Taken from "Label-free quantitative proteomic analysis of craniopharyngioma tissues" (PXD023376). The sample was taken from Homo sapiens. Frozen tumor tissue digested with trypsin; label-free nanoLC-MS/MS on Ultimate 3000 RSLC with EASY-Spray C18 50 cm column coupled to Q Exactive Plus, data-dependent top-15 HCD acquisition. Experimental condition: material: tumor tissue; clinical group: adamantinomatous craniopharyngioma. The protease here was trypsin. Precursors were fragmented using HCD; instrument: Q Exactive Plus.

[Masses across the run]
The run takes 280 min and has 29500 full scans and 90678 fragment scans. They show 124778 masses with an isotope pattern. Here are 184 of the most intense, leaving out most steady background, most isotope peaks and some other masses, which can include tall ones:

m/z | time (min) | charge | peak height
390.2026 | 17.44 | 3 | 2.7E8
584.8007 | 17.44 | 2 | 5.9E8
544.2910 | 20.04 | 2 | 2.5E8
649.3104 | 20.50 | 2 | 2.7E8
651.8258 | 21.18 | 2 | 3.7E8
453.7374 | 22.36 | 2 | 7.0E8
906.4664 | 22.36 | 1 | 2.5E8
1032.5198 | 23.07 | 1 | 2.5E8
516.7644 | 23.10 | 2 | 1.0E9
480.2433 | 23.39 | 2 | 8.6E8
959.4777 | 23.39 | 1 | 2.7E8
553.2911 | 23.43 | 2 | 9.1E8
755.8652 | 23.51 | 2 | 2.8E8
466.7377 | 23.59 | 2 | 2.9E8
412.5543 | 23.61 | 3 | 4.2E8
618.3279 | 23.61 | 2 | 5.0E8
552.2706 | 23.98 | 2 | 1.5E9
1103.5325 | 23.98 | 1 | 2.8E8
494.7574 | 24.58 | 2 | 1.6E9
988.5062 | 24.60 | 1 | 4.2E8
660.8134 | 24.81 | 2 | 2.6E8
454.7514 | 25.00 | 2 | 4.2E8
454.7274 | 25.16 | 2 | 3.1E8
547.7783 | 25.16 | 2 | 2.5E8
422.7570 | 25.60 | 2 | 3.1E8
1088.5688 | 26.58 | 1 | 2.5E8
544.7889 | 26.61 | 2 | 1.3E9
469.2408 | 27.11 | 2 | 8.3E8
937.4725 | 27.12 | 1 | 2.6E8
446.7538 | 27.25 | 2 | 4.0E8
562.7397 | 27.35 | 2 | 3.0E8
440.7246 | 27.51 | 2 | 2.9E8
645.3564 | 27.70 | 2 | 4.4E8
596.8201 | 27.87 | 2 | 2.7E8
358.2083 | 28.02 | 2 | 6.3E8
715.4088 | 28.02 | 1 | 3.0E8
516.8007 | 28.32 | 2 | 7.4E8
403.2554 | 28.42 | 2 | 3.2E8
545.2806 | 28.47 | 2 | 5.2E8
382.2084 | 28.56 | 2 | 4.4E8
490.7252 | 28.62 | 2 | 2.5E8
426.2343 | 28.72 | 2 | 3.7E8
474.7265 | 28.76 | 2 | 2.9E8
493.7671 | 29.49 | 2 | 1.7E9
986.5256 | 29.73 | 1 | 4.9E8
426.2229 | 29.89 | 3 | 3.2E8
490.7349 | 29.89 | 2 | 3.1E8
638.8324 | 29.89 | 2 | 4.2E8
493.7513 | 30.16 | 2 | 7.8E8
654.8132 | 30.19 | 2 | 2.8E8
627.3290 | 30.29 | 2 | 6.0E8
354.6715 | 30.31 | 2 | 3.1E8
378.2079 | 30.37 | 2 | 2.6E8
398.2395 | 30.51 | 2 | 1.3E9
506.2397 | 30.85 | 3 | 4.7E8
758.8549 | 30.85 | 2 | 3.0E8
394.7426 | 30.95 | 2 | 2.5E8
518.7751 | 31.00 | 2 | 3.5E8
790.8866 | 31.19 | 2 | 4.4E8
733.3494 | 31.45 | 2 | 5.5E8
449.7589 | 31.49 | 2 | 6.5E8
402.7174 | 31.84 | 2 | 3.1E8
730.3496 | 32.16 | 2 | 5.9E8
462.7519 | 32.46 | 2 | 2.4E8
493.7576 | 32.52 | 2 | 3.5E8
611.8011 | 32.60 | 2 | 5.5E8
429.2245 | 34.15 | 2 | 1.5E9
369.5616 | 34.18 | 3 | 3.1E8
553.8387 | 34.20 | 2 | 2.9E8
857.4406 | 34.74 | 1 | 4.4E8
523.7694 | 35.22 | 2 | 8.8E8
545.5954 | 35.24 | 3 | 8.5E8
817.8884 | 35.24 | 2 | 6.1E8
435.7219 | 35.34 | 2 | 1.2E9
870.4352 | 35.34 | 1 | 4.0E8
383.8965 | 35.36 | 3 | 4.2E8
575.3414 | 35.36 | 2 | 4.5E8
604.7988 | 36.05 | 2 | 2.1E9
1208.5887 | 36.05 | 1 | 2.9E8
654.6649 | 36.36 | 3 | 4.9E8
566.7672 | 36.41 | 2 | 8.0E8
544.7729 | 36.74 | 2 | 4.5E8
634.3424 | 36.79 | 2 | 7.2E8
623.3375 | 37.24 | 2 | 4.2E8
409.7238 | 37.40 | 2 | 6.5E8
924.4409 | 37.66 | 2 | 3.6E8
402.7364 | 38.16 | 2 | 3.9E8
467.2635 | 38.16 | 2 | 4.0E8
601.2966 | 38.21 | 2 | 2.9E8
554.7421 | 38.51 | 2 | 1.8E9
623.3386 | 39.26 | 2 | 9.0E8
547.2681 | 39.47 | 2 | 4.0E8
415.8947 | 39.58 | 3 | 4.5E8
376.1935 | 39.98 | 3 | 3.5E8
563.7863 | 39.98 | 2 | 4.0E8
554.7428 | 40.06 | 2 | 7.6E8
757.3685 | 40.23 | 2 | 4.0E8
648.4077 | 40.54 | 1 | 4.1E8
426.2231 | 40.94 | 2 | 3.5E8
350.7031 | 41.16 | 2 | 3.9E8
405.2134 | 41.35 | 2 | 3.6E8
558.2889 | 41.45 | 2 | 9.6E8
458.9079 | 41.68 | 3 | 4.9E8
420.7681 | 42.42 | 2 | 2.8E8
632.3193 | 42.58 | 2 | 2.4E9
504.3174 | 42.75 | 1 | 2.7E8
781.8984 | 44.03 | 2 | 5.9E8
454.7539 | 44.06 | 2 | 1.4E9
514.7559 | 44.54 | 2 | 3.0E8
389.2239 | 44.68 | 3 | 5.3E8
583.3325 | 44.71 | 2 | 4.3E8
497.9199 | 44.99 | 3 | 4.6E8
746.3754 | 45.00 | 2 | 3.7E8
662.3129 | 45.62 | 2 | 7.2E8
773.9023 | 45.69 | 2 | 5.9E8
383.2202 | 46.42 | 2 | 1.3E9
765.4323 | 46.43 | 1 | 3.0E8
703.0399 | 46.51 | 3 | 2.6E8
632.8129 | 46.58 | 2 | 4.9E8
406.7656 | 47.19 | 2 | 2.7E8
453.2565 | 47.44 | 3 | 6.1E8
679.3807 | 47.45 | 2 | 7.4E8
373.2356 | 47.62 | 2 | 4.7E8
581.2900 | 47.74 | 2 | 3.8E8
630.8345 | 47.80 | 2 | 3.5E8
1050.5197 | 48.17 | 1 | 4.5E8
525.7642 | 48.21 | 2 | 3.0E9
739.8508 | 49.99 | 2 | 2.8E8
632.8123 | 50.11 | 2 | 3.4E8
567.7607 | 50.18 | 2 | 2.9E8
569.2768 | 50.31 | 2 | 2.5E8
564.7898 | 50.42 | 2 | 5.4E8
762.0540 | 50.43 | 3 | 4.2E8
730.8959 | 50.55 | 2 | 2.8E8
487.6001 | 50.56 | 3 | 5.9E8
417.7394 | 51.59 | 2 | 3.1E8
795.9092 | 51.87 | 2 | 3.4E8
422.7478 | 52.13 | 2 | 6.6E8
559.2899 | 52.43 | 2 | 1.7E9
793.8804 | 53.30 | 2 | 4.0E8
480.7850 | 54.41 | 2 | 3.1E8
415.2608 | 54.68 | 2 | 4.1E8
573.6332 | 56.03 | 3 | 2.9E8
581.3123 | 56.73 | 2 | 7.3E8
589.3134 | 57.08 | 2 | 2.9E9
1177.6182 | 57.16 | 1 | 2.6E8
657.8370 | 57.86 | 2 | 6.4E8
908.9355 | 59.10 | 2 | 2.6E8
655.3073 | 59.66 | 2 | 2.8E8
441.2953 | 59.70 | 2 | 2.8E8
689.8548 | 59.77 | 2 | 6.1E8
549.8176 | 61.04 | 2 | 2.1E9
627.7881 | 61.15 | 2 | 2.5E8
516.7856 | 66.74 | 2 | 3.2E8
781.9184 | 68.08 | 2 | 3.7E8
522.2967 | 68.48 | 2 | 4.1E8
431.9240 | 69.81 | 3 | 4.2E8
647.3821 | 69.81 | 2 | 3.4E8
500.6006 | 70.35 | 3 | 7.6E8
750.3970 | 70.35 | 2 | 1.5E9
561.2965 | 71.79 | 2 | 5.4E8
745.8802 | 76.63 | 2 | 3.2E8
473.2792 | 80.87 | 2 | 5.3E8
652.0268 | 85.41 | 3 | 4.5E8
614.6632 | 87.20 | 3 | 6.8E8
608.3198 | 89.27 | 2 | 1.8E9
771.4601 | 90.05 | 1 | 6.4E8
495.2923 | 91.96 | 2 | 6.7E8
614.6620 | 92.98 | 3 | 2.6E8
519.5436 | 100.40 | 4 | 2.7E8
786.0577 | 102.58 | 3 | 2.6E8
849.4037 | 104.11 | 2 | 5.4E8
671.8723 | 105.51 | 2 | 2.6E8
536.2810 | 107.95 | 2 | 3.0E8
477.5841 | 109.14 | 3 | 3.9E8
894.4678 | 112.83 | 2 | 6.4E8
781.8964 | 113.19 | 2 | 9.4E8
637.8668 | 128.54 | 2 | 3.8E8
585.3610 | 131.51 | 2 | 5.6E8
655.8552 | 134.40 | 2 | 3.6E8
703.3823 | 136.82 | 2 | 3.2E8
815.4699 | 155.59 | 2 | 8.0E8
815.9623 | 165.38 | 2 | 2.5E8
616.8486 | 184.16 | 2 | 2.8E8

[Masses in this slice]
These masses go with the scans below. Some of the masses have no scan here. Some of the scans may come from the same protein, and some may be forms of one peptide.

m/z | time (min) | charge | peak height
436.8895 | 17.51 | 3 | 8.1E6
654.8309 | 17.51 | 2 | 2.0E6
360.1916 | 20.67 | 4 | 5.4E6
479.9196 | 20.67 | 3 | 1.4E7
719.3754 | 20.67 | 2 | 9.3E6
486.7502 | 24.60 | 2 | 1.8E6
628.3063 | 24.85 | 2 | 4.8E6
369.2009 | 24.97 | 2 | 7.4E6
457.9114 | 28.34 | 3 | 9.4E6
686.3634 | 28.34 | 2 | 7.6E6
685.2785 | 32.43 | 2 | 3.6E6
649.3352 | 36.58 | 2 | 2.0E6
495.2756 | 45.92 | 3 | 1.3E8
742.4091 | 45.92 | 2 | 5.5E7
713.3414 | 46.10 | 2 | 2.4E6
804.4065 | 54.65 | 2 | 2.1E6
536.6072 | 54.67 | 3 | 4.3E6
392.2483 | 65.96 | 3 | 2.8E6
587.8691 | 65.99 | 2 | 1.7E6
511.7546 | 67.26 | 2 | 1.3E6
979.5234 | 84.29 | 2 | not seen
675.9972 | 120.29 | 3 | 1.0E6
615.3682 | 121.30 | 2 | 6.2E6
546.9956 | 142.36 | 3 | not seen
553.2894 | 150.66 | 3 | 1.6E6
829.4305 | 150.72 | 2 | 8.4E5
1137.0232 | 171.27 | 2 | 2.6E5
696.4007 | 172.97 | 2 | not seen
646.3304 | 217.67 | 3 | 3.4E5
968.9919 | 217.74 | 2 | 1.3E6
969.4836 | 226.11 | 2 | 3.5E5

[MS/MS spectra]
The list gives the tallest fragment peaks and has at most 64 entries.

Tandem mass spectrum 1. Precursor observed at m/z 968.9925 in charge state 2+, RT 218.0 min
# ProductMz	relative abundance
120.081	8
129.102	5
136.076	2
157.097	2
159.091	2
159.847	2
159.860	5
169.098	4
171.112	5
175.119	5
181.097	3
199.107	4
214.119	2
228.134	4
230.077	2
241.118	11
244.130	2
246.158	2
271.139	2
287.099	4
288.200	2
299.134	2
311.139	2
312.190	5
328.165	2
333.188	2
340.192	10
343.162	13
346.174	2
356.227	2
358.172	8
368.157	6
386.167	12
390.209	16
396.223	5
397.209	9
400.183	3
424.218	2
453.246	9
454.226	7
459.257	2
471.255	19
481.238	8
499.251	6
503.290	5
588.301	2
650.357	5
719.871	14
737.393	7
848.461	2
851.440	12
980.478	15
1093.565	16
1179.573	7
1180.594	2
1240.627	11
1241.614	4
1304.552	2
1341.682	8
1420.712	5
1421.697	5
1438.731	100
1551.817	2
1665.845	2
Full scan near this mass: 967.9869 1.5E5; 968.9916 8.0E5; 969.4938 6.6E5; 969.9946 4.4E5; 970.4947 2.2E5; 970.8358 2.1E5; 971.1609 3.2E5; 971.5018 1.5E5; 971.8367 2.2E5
Matches:
1. DGVGGLPTFLENSFIGSAR (high)
Peak assignments:
- y1, 175.119
- y2, 246.158
- y3, 333.188
- y4, 390.209
- y5, 503.290
- y6, 650.357
- y7, 737.393
- y8, 851.440
- y9, 980.478
- y10, 1093.565
- y11, 1240.627
- y12, 1341.682
- y13, 1438.731
- y13^2, 719.871
- y14, 1551.817
- y16, 1665.845
- b5, 386.167
- b6, 499.251
- y13-H2O, 1420.712
- y13-NH3, 1421.697
- b4-H2O, 311.139
- b5-H2O, 368.157
- b6-H2O, 481.238
- a3, 244.130
- a5, 358.172
- a6, 471.255
- internal-GV-CO, 129.102
- internal-GV, 157.097
- internal-GL, 171.112
- internal-PT-H2O, 181.097
- internal-PT, 199.107
- internal-GVG, 214.119
- internal-GGL, 228.134
- internal-GVGG, 271.139
- internal-LPT, 312.190
- internal-PTF-H2O, 328.165
- internal-PTF, 346.174
- internal-LPTF, 459.257
- internal-PTFLE, 588.301
- immonium F, 120.081

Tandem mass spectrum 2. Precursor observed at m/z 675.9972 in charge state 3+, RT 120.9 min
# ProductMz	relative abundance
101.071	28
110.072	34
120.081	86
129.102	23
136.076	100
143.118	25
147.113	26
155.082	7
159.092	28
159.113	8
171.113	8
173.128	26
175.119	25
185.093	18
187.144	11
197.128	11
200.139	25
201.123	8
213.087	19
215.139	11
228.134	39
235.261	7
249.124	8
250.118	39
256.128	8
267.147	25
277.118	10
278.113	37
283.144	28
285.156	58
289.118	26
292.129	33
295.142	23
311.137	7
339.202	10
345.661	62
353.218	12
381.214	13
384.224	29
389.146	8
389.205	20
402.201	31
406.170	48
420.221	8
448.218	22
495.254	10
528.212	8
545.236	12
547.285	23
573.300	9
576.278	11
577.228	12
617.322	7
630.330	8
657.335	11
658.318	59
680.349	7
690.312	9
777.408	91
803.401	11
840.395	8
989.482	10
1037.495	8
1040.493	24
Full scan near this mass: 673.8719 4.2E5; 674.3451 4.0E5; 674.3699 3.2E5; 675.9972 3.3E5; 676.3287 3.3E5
Matches:
1. HAC[Carbamidomethyl]HALLYAPDPGMLFGR (fairly high)
Peak assignments:
- y1, 175.119
- y6, 680.349
- y7, 777.408
- y7^2, 389.205
- y9, 989.482
- y9^2, 495.254
- b5, 577.228
- b5^2, 289.118
- b6, 690.312
- b6^2, 345.661
- b7, 803.401
- b7^2, 402.201
- b9, 1037.495
- immonium H, 110.072
- immonium F, 120.081
- immonium Y, 136.076

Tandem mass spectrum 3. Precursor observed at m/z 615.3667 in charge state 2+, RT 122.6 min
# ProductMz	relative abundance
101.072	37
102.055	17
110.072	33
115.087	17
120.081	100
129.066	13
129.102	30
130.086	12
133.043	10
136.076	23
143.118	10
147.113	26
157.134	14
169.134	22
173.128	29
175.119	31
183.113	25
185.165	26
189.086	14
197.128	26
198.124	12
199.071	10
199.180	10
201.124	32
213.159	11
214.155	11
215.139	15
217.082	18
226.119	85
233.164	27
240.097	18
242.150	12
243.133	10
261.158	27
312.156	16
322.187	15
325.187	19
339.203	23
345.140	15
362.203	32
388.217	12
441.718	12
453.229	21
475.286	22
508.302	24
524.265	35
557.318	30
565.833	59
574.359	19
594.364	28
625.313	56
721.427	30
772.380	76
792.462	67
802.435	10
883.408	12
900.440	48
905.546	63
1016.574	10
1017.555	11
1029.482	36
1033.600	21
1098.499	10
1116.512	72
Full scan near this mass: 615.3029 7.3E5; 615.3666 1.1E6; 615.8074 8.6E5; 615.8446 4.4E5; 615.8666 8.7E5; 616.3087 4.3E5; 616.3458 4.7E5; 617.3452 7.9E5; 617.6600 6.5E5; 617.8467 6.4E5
Matches:
1. VPQIAFVITGGK (high)
Peak assignments:
- y1, 147.113
- y3, 261.158
- y4, 362.203
- y5, 475.286
- y6, 574.359
- y7, 721.427
- y8, 792.462
- y9, 905.546
- y10, 1033.600
- y11^2, 565.833
- b2, 197.128
- b3, 325.187
- y1-H2O, 129.102
- y1-NH3, 130.086
- y8-NH3^2, 388.217
- y10-NH3, 1016.574
- y10-H2O^2, 508.302
- y11-NH3^2, 557.318
- a2, 169.134
- internal-PQI, 339.203
- immonium Q, 101.072
- immonium F, 120.081

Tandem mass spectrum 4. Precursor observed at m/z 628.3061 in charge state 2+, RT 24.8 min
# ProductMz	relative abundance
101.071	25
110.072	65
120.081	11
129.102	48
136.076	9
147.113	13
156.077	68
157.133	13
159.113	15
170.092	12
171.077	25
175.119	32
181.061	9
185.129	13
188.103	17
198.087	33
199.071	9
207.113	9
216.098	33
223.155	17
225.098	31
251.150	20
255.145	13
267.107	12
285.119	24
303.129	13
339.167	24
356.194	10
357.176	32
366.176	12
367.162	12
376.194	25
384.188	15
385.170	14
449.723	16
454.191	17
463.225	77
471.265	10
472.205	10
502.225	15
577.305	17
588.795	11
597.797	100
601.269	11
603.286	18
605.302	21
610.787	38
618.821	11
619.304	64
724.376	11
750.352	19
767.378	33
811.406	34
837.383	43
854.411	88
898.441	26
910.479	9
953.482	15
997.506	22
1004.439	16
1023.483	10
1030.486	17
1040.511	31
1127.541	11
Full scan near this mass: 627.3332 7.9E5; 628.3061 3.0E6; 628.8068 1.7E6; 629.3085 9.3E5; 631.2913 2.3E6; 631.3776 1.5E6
Matches:
1. QSSVSFR[Deamidated]SGGSR (fairly high)
Peak assignments:
- y1, 175.119
- y4, 376.194
- y5, 463.225
- y7, 767.378
- y8, 854.411
- y9, 953.482
- y10, 1040.511
- y11, 1127.541
- b2, 216.098
- b3, 303.129
- y6-NH3, 603.286
- y7-NH3, 750.352
- y8-NH3, 837.383
- y10-NH3, 1023.483
- b2-H2O, 198.087
- b2-NH3, 199.071
- b3-H2O, 285.119
- b4-NH3, 385.170
- b5-NH3, 472.205
- a1, 101.071
- a2, 188.103
- p-H2O^2, 619.304
- immonium F, 120.081

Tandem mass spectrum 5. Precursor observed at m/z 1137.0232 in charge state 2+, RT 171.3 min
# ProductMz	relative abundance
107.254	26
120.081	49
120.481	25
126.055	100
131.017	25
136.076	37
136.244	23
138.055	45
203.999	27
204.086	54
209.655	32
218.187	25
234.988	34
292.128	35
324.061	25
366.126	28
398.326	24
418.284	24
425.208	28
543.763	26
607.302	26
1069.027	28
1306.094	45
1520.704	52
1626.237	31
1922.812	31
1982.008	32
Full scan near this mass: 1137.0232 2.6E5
Matches:
1. QEMASASSSQRGRSGSGNFGGGR isolated at M+2 (low)
Peak assignments:
- y6, 607.302
- b15, 1520.704
- immonium F, 120.081

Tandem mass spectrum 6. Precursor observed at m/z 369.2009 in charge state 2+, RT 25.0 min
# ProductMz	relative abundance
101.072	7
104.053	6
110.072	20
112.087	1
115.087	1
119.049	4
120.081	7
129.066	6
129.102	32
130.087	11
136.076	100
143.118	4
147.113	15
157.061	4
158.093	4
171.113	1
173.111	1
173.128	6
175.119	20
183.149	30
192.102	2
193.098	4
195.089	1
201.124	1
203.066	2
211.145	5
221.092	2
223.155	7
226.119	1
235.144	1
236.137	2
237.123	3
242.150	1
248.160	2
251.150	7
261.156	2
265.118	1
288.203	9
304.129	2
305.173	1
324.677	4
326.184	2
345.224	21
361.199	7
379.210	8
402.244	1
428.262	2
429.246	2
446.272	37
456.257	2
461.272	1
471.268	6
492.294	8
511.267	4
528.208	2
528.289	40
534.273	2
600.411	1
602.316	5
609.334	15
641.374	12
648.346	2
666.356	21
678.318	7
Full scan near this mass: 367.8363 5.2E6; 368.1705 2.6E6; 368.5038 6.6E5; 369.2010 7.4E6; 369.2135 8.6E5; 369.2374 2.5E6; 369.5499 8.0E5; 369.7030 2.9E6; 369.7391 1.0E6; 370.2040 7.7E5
Matches:
1. AGYTGLR (high)
Peak assignments:
- y1, 175.119
- y2, 288.203
- y3, 345.224
- y4, 446.272
- y5, 609.334
- y5^2, 305.173
- y6, 666.356
- b2, 129.066
- y1-NH3, 158.093
- y4-H2O, 428.262
- y4-NH3, 429.246
- y6-H2O, 648.346
- y6-H2O^2, 324.677
- a2, 101.072
- internal-GL-CO, 143.118
- internal-GL, 171.113
- internal-GY-CO, 193.098
- internal-GY, 221.092
- internal-YT-CO, 237.123
- internal-YT, 265.118
- immonium R-NH3, 112.087
- immonium Y, 136.076

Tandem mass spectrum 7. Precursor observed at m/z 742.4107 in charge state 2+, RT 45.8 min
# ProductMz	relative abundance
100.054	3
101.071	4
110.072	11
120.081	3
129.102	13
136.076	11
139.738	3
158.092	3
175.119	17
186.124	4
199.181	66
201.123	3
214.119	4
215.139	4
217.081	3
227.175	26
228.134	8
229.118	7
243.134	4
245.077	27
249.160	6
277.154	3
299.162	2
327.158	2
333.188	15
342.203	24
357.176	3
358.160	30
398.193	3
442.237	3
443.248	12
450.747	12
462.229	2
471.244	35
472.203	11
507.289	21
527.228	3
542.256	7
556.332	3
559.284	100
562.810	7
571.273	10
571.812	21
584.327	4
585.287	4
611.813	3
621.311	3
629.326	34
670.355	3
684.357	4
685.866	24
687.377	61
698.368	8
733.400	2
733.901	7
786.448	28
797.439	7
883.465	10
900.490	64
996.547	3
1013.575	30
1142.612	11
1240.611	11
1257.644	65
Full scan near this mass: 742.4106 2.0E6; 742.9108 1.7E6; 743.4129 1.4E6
Matches:
1. IIDELNVKPEGTR (high)
Peak assignments:
- y1, 175.119
- y3, 333.188
- y4, 462.229
- y5, 559.284
- y6, 687.377
- y7, 786.448
- y8, 900.490
- y8^2, 450.747
- y9, 1013.575
- y9^2, 507.289
- y10, 1142.612
- y10^2, 571.812
- y11, 1257.644
- y11^2, 629.326
- y12^2, 685.866
- b2, 227.175
- b3, 342.203
- b4, 471.244
- b5, 584.327
- b6, 698.368
- b7, 797.439
- y1-NH3, 158.092
- y5-NH3, 542.256
- y6-NH3, 670.355
- y8-NH3, 883.465
- y8-NH3^2, 442.237
- y9-NH3, 996.547
- y10-H2O^2, 562.810
- y11-NH3, 1240.611
- a2, 199.181
- a4, 443.248
- a5, 556.332
- p-H2O^2, 733.400
- p-NH3^2, 733.901
- internal-NV-CO, 186.124
- internal-ID-CO, 201.123
- internal-NV, 214.119
- internal-EL-CO, 215.139
- internal-DE-CO, 217.081
- internal-LN, 228.134
- internal-ID, 229.118
- internal-EL, 243.134
- internal-DE, 245.077
- internal-ELN, 357.176
- internal-IDE, 358.160
- internal-DELN, 472.203

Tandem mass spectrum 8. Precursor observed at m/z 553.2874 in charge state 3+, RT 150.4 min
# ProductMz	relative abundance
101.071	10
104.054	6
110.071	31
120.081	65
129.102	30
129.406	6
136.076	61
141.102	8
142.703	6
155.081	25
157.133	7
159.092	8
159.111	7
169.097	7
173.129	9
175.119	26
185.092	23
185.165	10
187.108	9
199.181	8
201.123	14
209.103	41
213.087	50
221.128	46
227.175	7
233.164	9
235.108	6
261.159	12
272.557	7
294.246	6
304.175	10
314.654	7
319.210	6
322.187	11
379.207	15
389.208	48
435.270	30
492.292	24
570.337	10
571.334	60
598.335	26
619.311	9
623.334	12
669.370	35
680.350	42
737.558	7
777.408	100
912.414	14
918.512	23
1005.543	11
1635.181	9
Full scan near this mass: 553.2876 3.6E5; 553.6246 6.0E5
Against scan 2, the neutral mass is about 368.13 Da lighter. The peaks in common include that scan's y1, y6, y7 and y7^2. Moved by the same mass: scan 2's b5 to 209.103 (b2 here), b6 to 322.187 (b3 here), b7 to 435.270 (b4 here), b9 to 669.370 (b6 here).
Matches:
1. HALLYAPDPGMLFGR (high)
Peak assignments:
- y1, 175.119
- y3, 379.207
- y4, 492.292
- y5, 623.334
- y6, 680.350
- y7, 777.408
- y7^2, 389.208
- b2, 209.103
- b3, 322.187
- b4, 435.270
- b5, 598.335
- b6, 669.370
- b3-H2O, 304.175
- a5, 570.337
- internal-AP-CO, 141.102
- internal-PG, 155.081
- internal-AP, 169.097
- internal-PD-CO, 185.092
- internal-LL-CO, 199.181
- internal-PD, 213.087
- internal-LL, 227.175
- internal-LF-CO, 233.164
- internal-YA, 235.108
- internal-LF, 261.159
- immonium M, 104.054
- immonium H, 110.071
- immonium F, 120.081
- immonium Y, 136.076

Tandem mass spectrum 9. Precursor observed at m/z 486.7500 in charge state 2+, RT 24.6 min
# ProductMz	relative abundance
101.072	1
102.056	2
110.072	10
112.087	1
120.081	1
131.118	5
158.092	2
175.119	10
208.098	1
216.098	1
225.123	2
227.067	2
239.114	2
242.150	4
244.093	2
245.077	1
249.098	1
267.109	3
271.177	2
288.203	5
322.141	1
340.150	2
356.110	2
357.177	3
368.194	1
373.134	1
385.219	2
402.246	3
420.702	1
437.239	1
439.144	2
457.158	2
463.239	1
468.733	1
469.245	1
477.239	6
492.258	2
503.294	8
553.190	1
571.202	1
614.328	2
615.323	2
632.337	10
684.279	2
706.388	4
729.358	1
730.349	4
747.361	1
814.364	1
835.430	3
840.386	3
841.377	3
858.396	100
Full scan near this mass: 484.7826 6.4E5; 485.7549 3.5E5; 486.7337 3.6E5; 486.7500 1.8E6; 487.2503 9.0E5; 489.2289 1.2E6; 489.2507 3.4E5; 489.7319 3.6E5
Matches:
1. HETLPYGR (medium)
Peak assignments:
- y1, 175.119
- y4, 492.258
- y6, 706.388
- y7, 835.430
- b2, 267.109
- y1-NH3, 158.092
- b2-H2O, 249.098
- a2, 239.114
- immonium E, 102.056
- immonium H, 110.072
- immonium R-NH3, 112.087

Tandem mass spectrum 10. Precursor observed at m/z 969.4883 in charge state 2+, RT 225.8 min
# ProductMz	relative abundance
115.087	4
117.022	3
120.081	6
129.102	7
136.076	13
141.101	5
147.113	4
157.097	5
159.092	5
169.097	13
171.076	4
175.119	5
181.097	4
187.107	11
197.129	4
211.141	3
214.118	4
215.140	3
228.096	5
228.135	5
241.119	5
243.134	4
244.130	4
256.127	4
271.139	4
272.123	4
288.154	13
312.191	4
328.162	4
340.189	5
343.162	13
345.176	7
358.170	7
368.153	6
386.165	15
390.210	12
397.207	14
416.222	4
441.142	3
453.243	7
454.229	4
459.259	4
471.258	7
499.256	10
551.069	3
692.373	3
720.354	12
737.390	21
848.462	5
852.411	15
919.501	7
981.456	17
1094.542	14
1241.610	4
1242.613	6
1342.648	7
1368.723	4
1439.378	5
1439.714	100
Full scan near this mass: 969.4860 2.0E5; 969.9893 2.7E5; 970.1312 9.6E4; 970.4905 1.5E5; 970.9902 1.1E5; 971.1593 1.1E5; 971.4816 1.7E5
Against scan 1, this peptide measures about 0.99 Da heavier. The peaks in common include that scan's b5, b6, y1, y4 and y7. Shifted by that mass: scan 1's y8 to 852.411, y9 to 981.456, y10 to 1094.542, y11 to 1241.610, y12 to 1342.648.
Matches:
1. DGVGGLPTFLEN[Deamidated]SFIGSAR (high)
Peak assignments:
- y1, 175.119
- y4, 390.210
- y7, 737.390
- y8, 852.411
- y9, 981.456
- y10, 1094.542
- y11, 1241.610
- y12, 1342.648
- y13, 1439.714
- y13^2, 720.354
- b3, 272.123
- b5, 386.165
- b6, 499.256
- b5-H2O, 368.153
- a3, 244.130
- a5, 358.170
- internal-GV-CO, 129.102
- internal-GV, 157.097
- internal-LP, 211.141
- internal-GVG, 214.118
- internal-GGL, 228.135
- internal-LE, 243.134
- internal-GVGG, 271.139
- internal-LPT, 312.191
- internal-LPTF, 459.259
- immonium F, 120.081
- y11 iso1, 1242.613

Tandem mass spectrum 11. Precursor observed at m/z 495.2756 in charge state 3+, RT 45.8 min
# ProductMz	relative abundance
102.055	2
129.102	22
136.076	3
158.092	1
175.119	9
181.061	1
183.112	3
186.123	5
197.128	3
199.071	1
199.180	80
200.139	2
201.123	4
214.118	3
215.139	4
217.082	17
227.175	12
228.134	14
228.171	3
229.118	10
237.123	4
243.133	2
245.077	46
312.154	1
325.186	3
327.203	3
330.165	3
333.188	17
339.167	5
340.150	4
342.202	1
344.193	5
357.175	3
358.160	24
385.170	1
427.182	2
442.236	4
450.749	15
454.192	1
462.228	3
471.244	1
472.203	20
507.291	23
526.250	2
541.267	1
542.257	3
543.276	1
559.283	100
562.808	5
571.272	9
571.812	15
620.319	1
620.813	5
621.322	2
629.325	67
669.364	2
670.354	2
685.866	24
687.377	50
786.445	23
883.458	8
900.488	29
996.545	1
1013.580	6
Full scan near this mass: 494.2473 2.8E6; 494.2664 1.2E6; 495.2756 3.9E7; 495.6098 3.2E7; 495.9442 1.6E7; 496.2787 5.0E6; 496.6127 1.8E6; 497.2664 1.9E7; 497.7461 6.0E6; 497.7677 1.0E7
The same neutral mass as scan 7, at another charge and at about the same time. Shared peaks include scan 7's y7, y8, y8^2, y9, y9^2, y10^2, y11^2 and y12^2.
Matches:
1. IIDELNVKPEGTR (high)
Peak assignments:
- y1, 175.119
- y3, 333.188
- y4, 462.228
- y5, 559.283
- y6, 687.377
- y6^2, 344.193
- y7, 786.445
- y8, 900.488
- y8^2, 450.749
- y9, 1013.580
- y9^2, 507.291
- y10^2, 571.812
- y11^2, 629.325
- y12^2, 685.866
- b2, 227.175
- b3, 342.202
- b4, 471.244
- y1-NH3, 158.092
- y5-H2O, 541.267
- y5-NH3, 542.257
- y6-H2O, 669.364
- y6-NH3, 670.354
- y8-NH3, 883.458
- y8-NH3^2, 442.236
- y9-NH3, 996.545
- y10-H2O^2, 562.808
- y11-H2O^2, 620.319
- y11-NH3^2, 620.813
- a2, 199.180
- internal-NV-CO, 186.123
- internal-LN-CO, 200.139
- internal-ID-CO, 201.123
- internal-NV, 214.118
- internal-EL-CO, 215.139
- internal-DE-CO, 217.082
- internal-LN, 228.134
- internal-VK, 228.171
- internal-ID, 229.118
- internal-EL, 243.133
- internal-DE, 245.077
- internal-LNV, 327.203
- internal-ELN-H2O, 339.167
- internal-IDE-H2O, 340.150
- internal-ELN, 357.175
- internal-IDE, 358.160
- internal-PEGT, 385.170
- internal-DELN, 472.203
- immonium E, 102.055

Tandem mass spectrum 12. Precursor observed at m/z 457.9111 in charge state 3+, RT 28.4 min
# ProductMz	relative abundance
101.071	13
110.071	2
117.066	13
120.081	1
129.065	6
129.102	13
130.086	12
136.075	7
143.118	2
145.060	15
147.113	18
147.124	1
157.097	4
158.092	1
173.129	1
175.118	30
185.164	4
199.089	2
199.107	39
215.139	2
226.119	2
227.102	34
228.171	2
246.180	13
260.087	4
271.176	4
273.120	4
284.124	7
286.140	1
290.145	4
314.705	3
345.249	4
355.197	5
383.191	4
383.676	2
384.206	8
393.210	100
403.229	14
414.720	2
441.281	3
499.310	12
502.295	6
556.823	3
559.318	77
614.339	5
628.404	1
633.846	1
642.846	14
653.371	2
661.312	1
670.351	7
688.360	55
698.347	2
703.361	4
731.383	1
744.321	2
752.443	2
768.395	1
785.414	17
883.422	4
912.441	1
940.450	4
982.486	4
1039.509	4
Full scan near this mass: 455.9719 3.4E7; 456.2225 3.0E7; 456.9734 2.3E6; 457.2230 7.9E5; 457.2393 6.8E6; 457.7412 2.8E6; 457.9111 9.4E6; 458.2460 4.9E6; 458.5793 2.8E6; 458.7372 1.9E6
Matches:
1. SGDDVRNPSVVVK (high)
Peak assignments:
- y1, 147.113
- y2, 246.180
- y3, 345.249
- y3^2, 173.129
- y6, 628.404
- y6^2, 314.705
- y9^2, 499.310
- y10^2, 556.823
- y11^2, 614.339
- y12^2, 642.846
- b2, 145.060
- b3, 260.087
- b7, 744.321
- y1-H2O, 129.102
- y1-NH3, 130.086
- y2-H2O, 228.171
- y12-H2O^2, 633.846
- a2, 117.066

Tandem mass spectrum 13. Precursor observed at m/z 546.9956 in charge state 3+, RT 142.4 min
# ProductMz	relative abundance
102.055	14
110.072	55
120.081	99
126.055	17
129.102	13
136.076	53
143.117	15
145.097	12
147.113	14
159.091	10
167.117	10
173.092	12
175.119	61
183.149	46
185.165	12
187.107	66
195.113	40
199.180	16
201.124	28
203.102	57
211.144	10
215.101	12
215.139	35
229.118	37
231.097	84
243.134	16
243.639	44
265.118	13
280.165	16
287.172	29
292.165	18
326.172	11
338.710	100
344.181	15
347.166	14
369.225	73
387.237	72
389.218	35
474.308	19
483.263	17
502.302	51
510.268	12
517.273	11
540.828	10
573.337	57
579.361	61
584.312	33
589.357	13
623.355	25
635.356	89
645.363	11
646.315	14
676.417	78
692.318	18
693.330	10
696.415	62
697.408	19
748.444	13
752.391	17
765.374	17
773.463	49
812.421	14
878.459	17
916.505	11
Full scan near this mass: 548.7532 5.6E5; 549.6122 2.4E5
Matches:
1. GLPPPPPPLPPPLPPR (fairly high)
Peak assignments:
- y1, 175.119
- y3, 369.225
- y5, 579.361
- y6, 676.417
- y6^2, 338.710
- y7, 773.463
- y7^2, 387.237
- y10^2, 540.828
- y11^2, 589.357
- a2, 143.117
- internal-PPP, 292.165
- internal-PPPP, 389.218
- internal-PPPPL, 502.302

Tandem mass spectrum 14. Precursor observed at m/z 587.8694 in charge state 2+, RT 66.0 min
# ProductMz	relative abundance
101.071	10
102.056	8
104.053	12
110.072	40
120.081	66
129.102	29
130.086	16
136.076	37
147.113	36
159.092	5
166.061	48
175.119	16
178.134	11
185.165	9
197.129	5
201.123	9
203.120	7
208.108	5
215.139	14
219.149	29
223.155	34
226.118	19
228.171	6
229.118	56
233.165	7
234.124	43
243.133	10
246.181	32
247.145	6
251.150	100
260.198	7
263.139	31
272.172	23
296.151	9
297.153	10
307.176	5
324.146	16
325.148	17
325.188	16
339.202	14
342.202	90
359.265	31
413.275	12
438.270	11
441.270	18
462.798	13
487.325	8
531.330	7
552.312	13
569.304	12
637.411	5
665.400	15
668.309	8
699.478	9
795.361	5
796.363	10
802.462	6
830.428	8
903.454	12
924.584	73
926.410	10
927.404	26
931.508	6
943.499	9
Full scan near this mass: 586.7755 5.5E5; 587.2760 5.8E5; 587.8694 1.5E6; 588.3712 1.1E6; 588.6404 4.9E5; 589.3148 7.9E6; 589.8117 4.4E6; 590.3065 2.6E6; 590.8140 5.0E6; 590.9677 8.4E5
Matches:
1. LHPQIVNLLK (high)
Peak assignments:
- y1, 147.113
- y2, 260.198
- y4, 487.325
- y6, 699.478
- y8, 924.584
- y8^2, 462.798
- y9^2, 531.330
- b2, 251.150
- b7, 802.462
- y1-H2O, 129.102
- y1-NH3, 130.086
- a2, 223.155
- internal-PQI, 339.202
- internal-PQIV, 438.270
- internal-PQIVN, 552.312
- internal-PQIVNL, 665.400
- immonium Q, 101.071
- immonium H, 110.072

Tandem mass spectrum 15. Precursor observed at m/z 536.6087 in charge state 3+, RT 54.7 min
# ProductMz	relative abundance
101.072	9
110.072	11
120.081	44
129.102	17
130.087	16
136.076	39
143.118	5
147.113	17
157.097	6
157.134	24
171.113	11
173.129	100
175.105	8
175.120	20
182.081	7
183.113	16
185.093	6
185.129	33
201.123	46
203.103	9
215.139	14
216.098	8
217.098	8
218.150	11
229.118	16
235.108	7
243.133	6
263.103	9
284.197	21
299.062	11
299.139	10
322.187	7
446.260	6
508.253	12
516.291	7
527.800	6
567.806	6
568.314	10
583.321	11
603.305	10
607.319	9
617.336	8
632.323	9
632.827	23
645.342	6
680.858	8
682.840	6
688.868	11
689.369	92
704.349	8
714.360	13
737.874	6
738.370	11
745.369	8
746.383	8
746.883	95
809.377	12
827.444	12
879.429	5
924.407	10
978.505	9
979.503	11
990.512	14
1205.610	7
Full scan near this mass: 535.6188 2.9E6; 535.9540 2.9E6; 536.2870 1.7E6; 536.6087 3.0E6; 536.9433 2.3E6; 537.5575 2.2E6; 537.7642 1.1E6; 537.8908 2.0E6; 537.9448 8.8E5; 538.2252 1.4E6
Matches:
1. SLTTSQYLMHEVAK (high)
Peak assignments:
- y1, 147.113
- y2, 218.150
- y4, 446.260
- y5, 583.321
- y6, 714.360
- y7, 827.444
- y8, 990.512
- y10, 1205.610
- y10^2, 603.305
- y12^2, 704.349
- b2, 201.123
- y1-H2O, 129.102
- y1-NH3, 130.087
- b2-H2O, 183.113
- a2, 173.129
- immonium Q, 101.072
- immonium H, 110.072
- immonium Y, 136.076

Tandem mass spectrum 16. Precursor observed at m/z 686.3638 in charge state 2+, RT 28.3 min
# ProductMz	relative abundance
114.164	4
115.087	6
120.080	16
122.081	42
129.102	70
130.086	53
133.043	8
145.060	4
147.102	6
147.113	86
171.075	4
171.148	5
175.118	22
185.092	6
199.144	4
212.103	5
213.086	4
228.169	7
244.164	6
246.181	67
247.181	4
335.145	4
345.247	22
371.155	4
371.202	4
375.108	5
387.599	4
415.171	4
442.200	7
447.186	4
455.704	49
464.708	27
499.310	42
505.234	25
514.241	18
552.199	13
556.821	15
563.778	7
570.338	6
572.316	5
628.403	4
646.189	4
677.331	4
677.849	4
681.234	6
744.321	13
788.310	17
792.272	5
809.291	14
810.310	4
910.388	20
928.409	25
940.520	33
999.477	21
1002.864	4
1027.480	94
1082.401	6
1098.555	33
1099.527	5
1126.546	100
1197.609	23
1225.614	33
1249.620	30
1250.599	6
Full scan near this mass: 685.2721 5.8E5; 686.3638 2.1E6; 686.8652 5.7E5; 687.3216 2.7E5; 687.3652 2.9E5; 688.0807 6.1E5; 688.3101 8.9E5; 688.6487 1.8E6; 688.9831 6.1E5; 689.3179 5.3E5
Same neutral mass as scan 12, at another charge and at about the same time. The peaks in common include that scan's b2, b7, y1, y2, y3, y6, y9^2 and y10^2.
Matches:
1. SGDDVRNPSVVVK (high)
Peak assignments:
- y1, 147.113
- y2, 246.181
- y3, 345.247
- y6, 628.403
- y9^2, 499.310
- y10^2, 556.821
- b2, 145.060
- b4, 375.108
- b7, 744.321
- b9, 928.409
- b9^2, 464.708
- b10, 1027.480
- b10^2, 514.241
- b11, 1126.546
- b11^2, 563.778
- b12, 1225.614
- y1-H2O, 129.102
- y1-NH3, 130.086
- y2-H2O, 228.169
- b9-H2O, 910.388
- b9-H2O^2, 455.704
- b10-H2O^2, 505.234
- a10, 999.477
- a11, 1098.555
- p-NH3^2, 677.849
- internal-VV-CO, 171.148
- internal-PS, 185.092
- internal-VV, 199.144
- internal-NP, 212.103
- internal-DVR, 371.202

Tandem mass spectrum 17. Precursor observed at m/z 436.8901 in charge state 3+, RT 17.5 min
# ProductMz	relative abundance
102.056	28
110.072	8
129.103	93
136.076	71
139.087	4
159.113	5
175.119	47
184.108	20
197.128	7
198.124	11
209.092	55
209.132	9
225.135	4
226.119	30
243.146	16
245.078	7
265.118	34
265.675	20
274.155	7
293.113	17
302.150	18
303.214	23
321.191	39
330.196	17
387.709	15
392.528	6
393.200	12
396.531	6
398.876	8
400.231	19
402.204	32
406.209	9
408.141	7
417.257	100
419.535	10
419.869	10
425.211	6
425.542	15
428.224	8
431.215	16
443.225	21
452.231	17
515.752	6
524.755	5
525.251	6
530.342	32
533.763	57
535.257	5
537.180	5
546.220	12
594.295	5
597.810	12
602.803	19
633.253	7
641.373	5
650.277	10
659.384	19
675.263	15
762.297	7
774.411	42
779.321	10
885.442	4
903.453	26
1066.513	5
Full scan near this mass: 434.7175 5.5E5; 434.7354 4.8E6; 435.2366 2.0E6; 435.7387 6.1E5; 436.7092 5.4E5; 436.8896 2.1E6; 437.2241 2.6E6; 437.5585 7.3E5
Matches:
1. NKYEDEINKR (high)
Peak assignments:
- y1, 175.119
- y2, 303.214
- y3, 417.257
- y3^2, 209.132
- y4, 530.342
- y4^2, 265.675
- y5, 659.384
- y5^2, 330.196
- y6, 774.411
- y6^2, 387.709
- y7, 903.453
- y7^2, 452.231
- y8, 1066.513
- y8^2, 533.763
- y9^2, 597.810
- y9^3, 398.876
- b2, 243.146
- b3, 406.209
- b4, 535.257
- b5, 650.277
- b6, 779.321
- y3-NH3, 400.231
- y5-H2O, 641.373
- y5-H2O^2, 321.191
- y7-H2O, 885.442
- y7-H2O^2, 443.225
- y8-H2O^2, 524.755
- y8-NH3^2, 525.251
- b2-H2O, 225.135
- b2-NH3, 226.119
- b5-NH3, 633.253
- b6-NH3, 762.297
- p-NH3^3, 431.215
- internal-ED, 245.078
- internal-YE-CO, 265.118
- internal-YE, 293.113
- internal-YED, 408.141
- internal-YEDE, 537.180
- immonium E, 102.056
- immonium Y, 136.076

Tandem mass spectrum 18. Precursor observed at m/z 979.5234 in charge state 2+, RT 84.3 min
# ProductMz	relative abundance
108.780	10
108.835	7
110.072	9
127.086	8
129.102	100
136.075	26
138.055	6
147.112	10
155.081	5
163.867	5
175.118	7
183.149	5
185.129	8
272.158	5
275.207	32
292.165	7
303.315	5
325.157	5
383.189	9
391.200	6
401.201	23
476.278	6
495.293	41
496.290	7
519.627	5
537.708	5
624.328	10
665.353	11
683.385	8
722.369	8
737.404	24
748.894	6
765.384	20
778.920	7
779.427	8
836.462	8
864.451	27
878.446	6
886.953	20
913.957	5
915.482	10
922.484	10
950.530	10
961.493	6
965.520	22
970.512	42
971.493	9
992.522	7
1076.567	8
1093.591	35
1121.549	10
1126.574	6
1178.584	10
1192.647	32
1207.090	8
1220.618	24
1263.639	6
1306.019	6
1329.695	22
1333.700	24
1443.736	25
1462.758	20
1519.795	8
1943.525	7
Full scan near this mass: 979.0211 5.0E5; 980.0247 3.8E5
Matches:
1. LASELNHVQEVLEGYKK isolated at M+1 (fairly high)
Peak assignments:
- y1, 147.112
- y2, 275.207
- y4, 495.293
- y5, 624.328
- y6, 737.404
- y8, 965.520
- y9, 1093.591
- y10, 1192.647
- y11, 1329.695
- y11^2, 665.353
- y12, 1443.736
- y12^2, 722.369
- y13^2, 778.920
- y15^2, 886.953
- y16^2, 922.484
- b2, 185.129
- b3, 272.158
- b4, 401.201
- b7, 765.384
- b8, 864.451
- b9, 992.522
- b10, 1121.549
- b11, 1220.618
- b12, 1333.700
- b13, 1462.758
- b14, 1519.795
- y1-H2O, 129.102
- y9-NH3, 1076.567
- y15-NH3^2, 878.446
- y16-NH3^2, 913.957
- b4-H2O, 383.189
- a8, 836.462
- p-NH3^2, 970.512
- internal-YK, 292.165
- immonium H, 110.072
- immonium Y, 136.075
- y13^2 iso1, 779.427

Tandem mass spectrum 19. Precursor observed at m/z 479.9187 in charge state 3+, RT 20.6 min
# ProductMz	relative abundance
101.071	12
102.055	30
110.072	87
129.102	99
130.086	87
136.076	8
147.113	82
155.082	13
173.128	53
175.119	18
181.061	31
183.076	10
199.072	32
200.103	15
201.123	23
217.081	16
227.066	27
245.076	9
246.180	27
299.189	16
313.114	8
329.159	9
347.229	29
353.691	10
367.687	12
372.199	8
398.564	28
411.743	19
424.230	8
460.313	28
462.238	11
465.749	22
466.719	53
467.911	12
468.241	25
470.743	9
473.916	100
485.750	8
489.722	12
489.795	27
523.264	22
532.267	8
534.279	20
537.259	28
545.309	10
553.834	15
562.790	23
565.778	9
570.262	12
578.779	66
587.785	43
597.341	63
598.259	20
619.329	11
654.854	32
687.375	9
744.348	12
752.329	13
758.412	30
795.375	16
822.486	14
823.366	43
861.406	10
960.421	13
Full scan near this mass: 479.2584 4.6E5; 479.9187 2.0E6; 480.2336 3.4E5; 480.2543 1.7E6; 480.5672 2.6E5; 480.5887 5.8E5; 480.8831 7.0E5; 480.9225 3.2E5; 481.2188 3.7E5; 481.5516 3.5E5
Matches:
1. EDSQRPGAHLTVK (high)
Peak assignments:
- y1, 147.113
- y2, 246.180
- y3, 347.229
- y4, 460.313
- y5^2, 299.189
- y8, 822.486
- y8^2, 411.743
- y9^2, 489.795
- y11^2, 597.341
- y11^3, 398.564
- y12^2, 654.854
- b2, 245.076
- b9^2, 489.722
- y1-H2O, 129.102
- y1-NH3, 130.086
- y10-NH3^2, 545.309
- b2-H2O, 227.066
- b5-H2O, 598.259
- b7-H2O, 752.329
- b8-H2O, 823.366
- b9-H2O, 960.421
- b10-H2O^2, 537.259
- b11-H2O^2, 587.785
- a1, 102.055
- a2, 217.081
- p-H2O^3, 473.916
- internal-PG, 155.082
- internal-TV-CO, 173.128
- internal-TV, 201.123
- internal-SQR, 372.199
- immonium Q, 101.071
- immonium H, 110.072

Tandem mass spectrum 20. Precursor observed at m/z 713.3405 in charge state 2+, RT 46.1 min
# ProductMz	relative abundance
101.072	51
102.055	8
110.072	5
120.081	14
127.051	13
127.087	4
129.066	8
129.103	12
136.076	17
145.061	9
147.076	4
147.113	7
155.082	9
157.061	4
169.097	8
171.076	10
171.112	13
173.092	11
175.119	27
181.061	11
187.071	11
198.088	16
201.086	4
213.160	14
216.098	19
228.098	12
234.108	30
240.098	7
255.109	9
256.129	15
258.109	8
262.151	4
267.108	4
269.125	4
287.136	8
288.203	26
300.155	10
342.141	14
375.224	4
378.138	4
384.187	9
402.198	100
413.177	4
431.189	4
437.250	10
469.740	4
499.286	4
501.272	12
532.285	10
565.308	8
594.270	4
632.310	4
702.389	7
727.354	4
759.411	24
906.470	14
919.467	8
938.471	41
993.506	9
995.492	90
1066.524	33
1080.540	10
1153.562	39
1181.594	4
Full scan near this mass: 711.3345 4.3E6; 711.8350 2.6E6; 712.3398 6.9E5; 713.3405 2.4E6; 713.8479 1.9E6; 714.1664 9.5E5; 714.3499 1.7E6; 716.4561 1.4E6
Matches:
1. GSQSAGPEFQYVR (high)
Peak assignments:
- y1, 175.119
- y3, 437.250
- y4, 565.308
- y7, 938.471
- y7^2, 469.740
- y8, 995.492
- y9, 1066.524
- y10, 1153.562
- b2, 145.061
- b5, 431.189
- y11-H2O^2, 632.310
- b2-H2O, 127.051
- b3-H2O, 255.109
- b4-H2O, 342.141
- b5-H2O, 413.177
- internal-SAG-H2O, 198.088
- internal-SAG, 216.098
- internal-QSA-H2O, 269.125
- internal-QSA, 287.136
- immonium Q, 101.072
- immonium E, 102.055
- immonium F, 120.081
- immonium Y, 136.076

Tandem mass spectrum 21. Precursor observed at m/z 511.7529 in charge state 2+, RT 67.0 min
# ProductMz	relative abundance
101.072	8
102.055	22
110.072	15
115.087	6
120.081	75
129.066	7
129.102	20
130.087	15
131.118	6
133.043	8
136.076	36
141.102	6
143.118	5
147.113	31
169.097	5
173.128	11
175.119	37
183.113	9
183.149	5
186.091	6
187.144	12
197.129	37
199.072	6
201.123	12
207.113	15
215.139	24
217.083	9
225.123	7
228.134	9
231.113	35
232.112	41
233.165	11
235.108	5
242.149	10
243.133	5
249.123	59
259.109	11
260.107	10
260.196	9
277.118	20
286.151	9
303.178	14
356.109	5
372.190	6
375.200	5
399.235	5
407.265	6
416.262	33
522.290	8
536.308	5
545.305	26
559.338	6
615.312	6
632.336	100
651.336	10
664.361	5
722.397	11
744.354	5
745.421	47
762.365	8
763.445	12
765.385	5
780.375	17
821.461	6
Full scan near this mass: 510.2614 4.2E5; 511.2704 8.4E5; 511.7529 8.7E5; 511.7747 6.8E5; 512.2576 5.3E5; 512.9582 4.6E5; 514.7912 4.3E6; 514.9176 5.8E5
Matches:
1. ELEEDFIK (fairly high)
Peak assignments:
- y1, 147.113
- y2, 260.196
- y3, 407.265
- y4, 522.290
- y5, 651.336
- y6, 780.375
- b2, 243.133
- y1-H2O, 129.102
- y1-NH3, 130.087
- y6-H2O, 762.365
- b2-H2O, 225.123
- a1, 102.055
- a2, 215.139
- immonium F, 120.081

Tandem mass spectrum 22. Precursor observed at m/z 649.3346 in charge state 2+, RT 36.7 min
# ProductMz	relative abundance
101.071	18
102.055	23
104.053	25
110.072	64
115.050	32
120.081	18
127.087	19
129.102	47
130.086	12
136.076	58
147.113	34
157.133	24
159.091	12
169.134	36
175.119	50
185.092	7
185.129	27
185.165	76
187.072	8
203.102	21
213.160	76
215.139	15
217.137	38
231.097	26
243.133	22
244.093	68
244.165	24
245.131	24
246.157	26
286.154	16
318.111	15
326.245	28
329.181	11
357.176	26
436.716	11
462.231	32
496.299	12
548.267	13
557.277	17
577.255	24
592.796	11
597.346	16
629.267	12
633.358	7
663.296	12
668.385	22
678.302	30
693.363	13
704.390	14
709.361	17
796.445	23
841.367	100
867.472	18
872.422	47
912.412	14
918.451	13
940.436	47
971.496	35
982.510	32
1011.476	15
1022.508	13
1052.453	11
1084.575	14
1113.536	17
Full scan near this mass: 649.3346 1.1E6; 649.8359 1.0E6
Matches:
1. LAMDAQATHLAR (fairly high)
Peak assignments:
- y1, 175.119
- y2, 246.157
- y4, 496.299
- y5, 597.346
- y6, 668.385
- y7, 796.445
- y8, 867.472
- y9, 982.510
- y10, 1113.536
- y10^2, 557.277
- y11^2, 592.796
- b2, 185.129
- y10-H2O^2, 548.267
- a2, 157.133
- internal-AMD, 318.111
- immonium Q, 101.071
- immonium M, 104.053
- immonium H, 110.072

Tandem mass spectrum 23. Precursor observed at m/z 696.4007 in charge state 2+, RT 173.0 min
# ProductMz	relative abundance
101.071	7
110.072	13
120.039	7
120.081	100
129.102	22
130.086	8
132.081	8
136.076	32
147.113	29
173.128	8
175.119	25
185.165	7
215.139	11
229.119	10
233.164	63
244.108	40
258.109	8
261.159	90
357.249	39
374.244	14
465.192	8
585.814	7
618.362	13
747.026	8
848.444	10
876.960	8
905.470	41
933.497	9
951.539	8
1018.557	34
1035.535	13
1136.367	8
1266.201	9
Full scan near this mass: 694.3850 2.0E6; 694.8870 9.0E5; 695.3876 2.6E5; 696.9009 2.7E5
Matches:
1. LFILGTEGGFPLK (high)
Peak assignments:
- y1, 147.113
- y3, 357.249
- y6, 618.362
- y8, 848.444
- y9, 905.470
- y10, 1018.557
- b2, 261.159
- b3, 374.244
- b10, 1035.535
- y1-H2O, 129.102
- y1-NH3, 130.086
- a2, 233.164
- immonium F, 120.081

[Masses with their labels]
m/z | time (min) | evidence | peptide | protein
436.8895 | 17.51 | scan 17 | NKYEDEINKR | KRT5 (or a close relative)
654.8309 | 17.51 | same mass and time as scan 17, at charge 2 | NKYEDEINKR | KRT5 (or a close relative)
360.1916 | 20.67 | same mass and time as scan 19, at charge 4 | EDSQRPGAHLTVK | HNRNPA1 (or a close relative)
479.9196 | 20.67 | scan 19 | EDSQRPGAHLTVK | HNRNPA1 (or a close relative)
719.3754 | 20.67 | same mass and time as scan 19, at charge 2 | EDSQRPGAHLTVK | HNRNPA1 (or a close relative)
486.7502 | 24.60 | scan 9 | HETLPYGR (uncertain) | ENPP1, if the peptide is right
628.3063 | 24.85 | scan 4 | QSSVSFR[Deamidated]SGGSR | KRT5 (or a close relative)
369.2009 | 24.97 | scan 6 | AGYTGLR | LAMB2
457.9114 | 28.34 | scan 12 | SGDDVRNPSVVVK | COL6A3
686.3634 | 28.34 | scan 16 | SGDDVRNPSVVVK | COL6A3
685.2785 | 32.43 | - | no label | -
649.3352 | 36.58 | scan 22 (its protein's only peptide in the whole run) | LAMDAQATHLAR | RIBC1 (rests on one peptide)
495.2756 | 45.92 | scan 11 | IIDELNVKPEGTR | COL6A3
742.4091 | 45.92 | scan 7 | IIDELNVKPEGTR | COL6A3
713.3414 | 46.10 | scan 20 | GSQSAGPEFQYVR | COL6A3
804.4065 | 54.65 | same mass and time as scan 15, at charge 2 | SLTTSQYLMHEVAK | FAM120A
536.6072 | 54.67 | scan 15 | SLTTSQYLMHEVAK | FAM120A
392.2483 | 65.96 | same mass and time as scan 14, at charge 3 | LHPQIVNLLK | COL6A3
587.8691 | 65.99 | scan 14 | LHPQIVNLLK | COL6A3
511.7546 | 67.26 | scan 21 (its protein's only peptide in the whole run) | ELEEDFIK | COTL1 (rests on one peptide)
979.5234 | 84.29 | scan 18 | LASELNHVQEVLEGYKK isolated at M+1 | KRT86 (or a close relative)
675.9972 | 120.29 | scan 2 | HAC[Carbamidomethyl]HALLYAPDPGMLFGR | NUDT16
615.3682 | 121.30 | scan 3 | VPQIAFVITGGK | COL6A3
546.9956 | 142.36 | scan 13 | GLPPPPPPLPPPLPPR | DTX3
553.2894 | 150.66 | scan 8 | HALLYAPDPGMLFGR | NUDT16
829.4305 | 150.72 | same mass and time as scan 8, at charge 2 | HALLYAPDPGMLFGR | NUDT16
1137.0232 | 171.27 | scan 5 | QEMASASSSQRGRSGSGNFGGGR isolated at M+2 (uncertain) | HNRNPA1 (or a close relative), if the peptide is right
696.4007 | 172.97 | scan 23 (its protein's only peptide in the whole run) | LFILGTEGGFPLK | DYNC2I2 (rests on one peptide)
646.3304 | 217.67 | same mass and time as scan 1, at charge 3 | DGVGGLPTFLENSFIGSAR | NUDT16
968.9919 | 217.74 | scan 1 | DGVGGLPTFLENSFIGSAR | NUDT16
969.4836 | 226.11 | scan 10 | DGVGGLPTFLEN[Deamidated]SFIGSAR | NUDT16

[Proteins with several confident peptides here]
- Scans 1, 2, 8 and 10: 3 peptides of U8 snoRNA-decapping enzyme (NUDT16, Q96DE0). These scans cover residues 21-38 and 150-168 of its 195 residues.
- Scans 3, 7, 11, 12, 14, 16 and 20: 5 peptides of Collagen alpha-3(VI) chain (COL6A3, P12111). These scans cover residues 862-874, 1005-1014, 1144-1156, 1240-1252 and 1743-1754 of its 3177 residues.
- Scans 4 and 17: 2 peptides of Keratin, type II cytoskeletal 5 (KRT5, P13647). These scans cover residues 4-15 and 256-265 of its 590 residues. 1 of the peptides could also come from a close relative.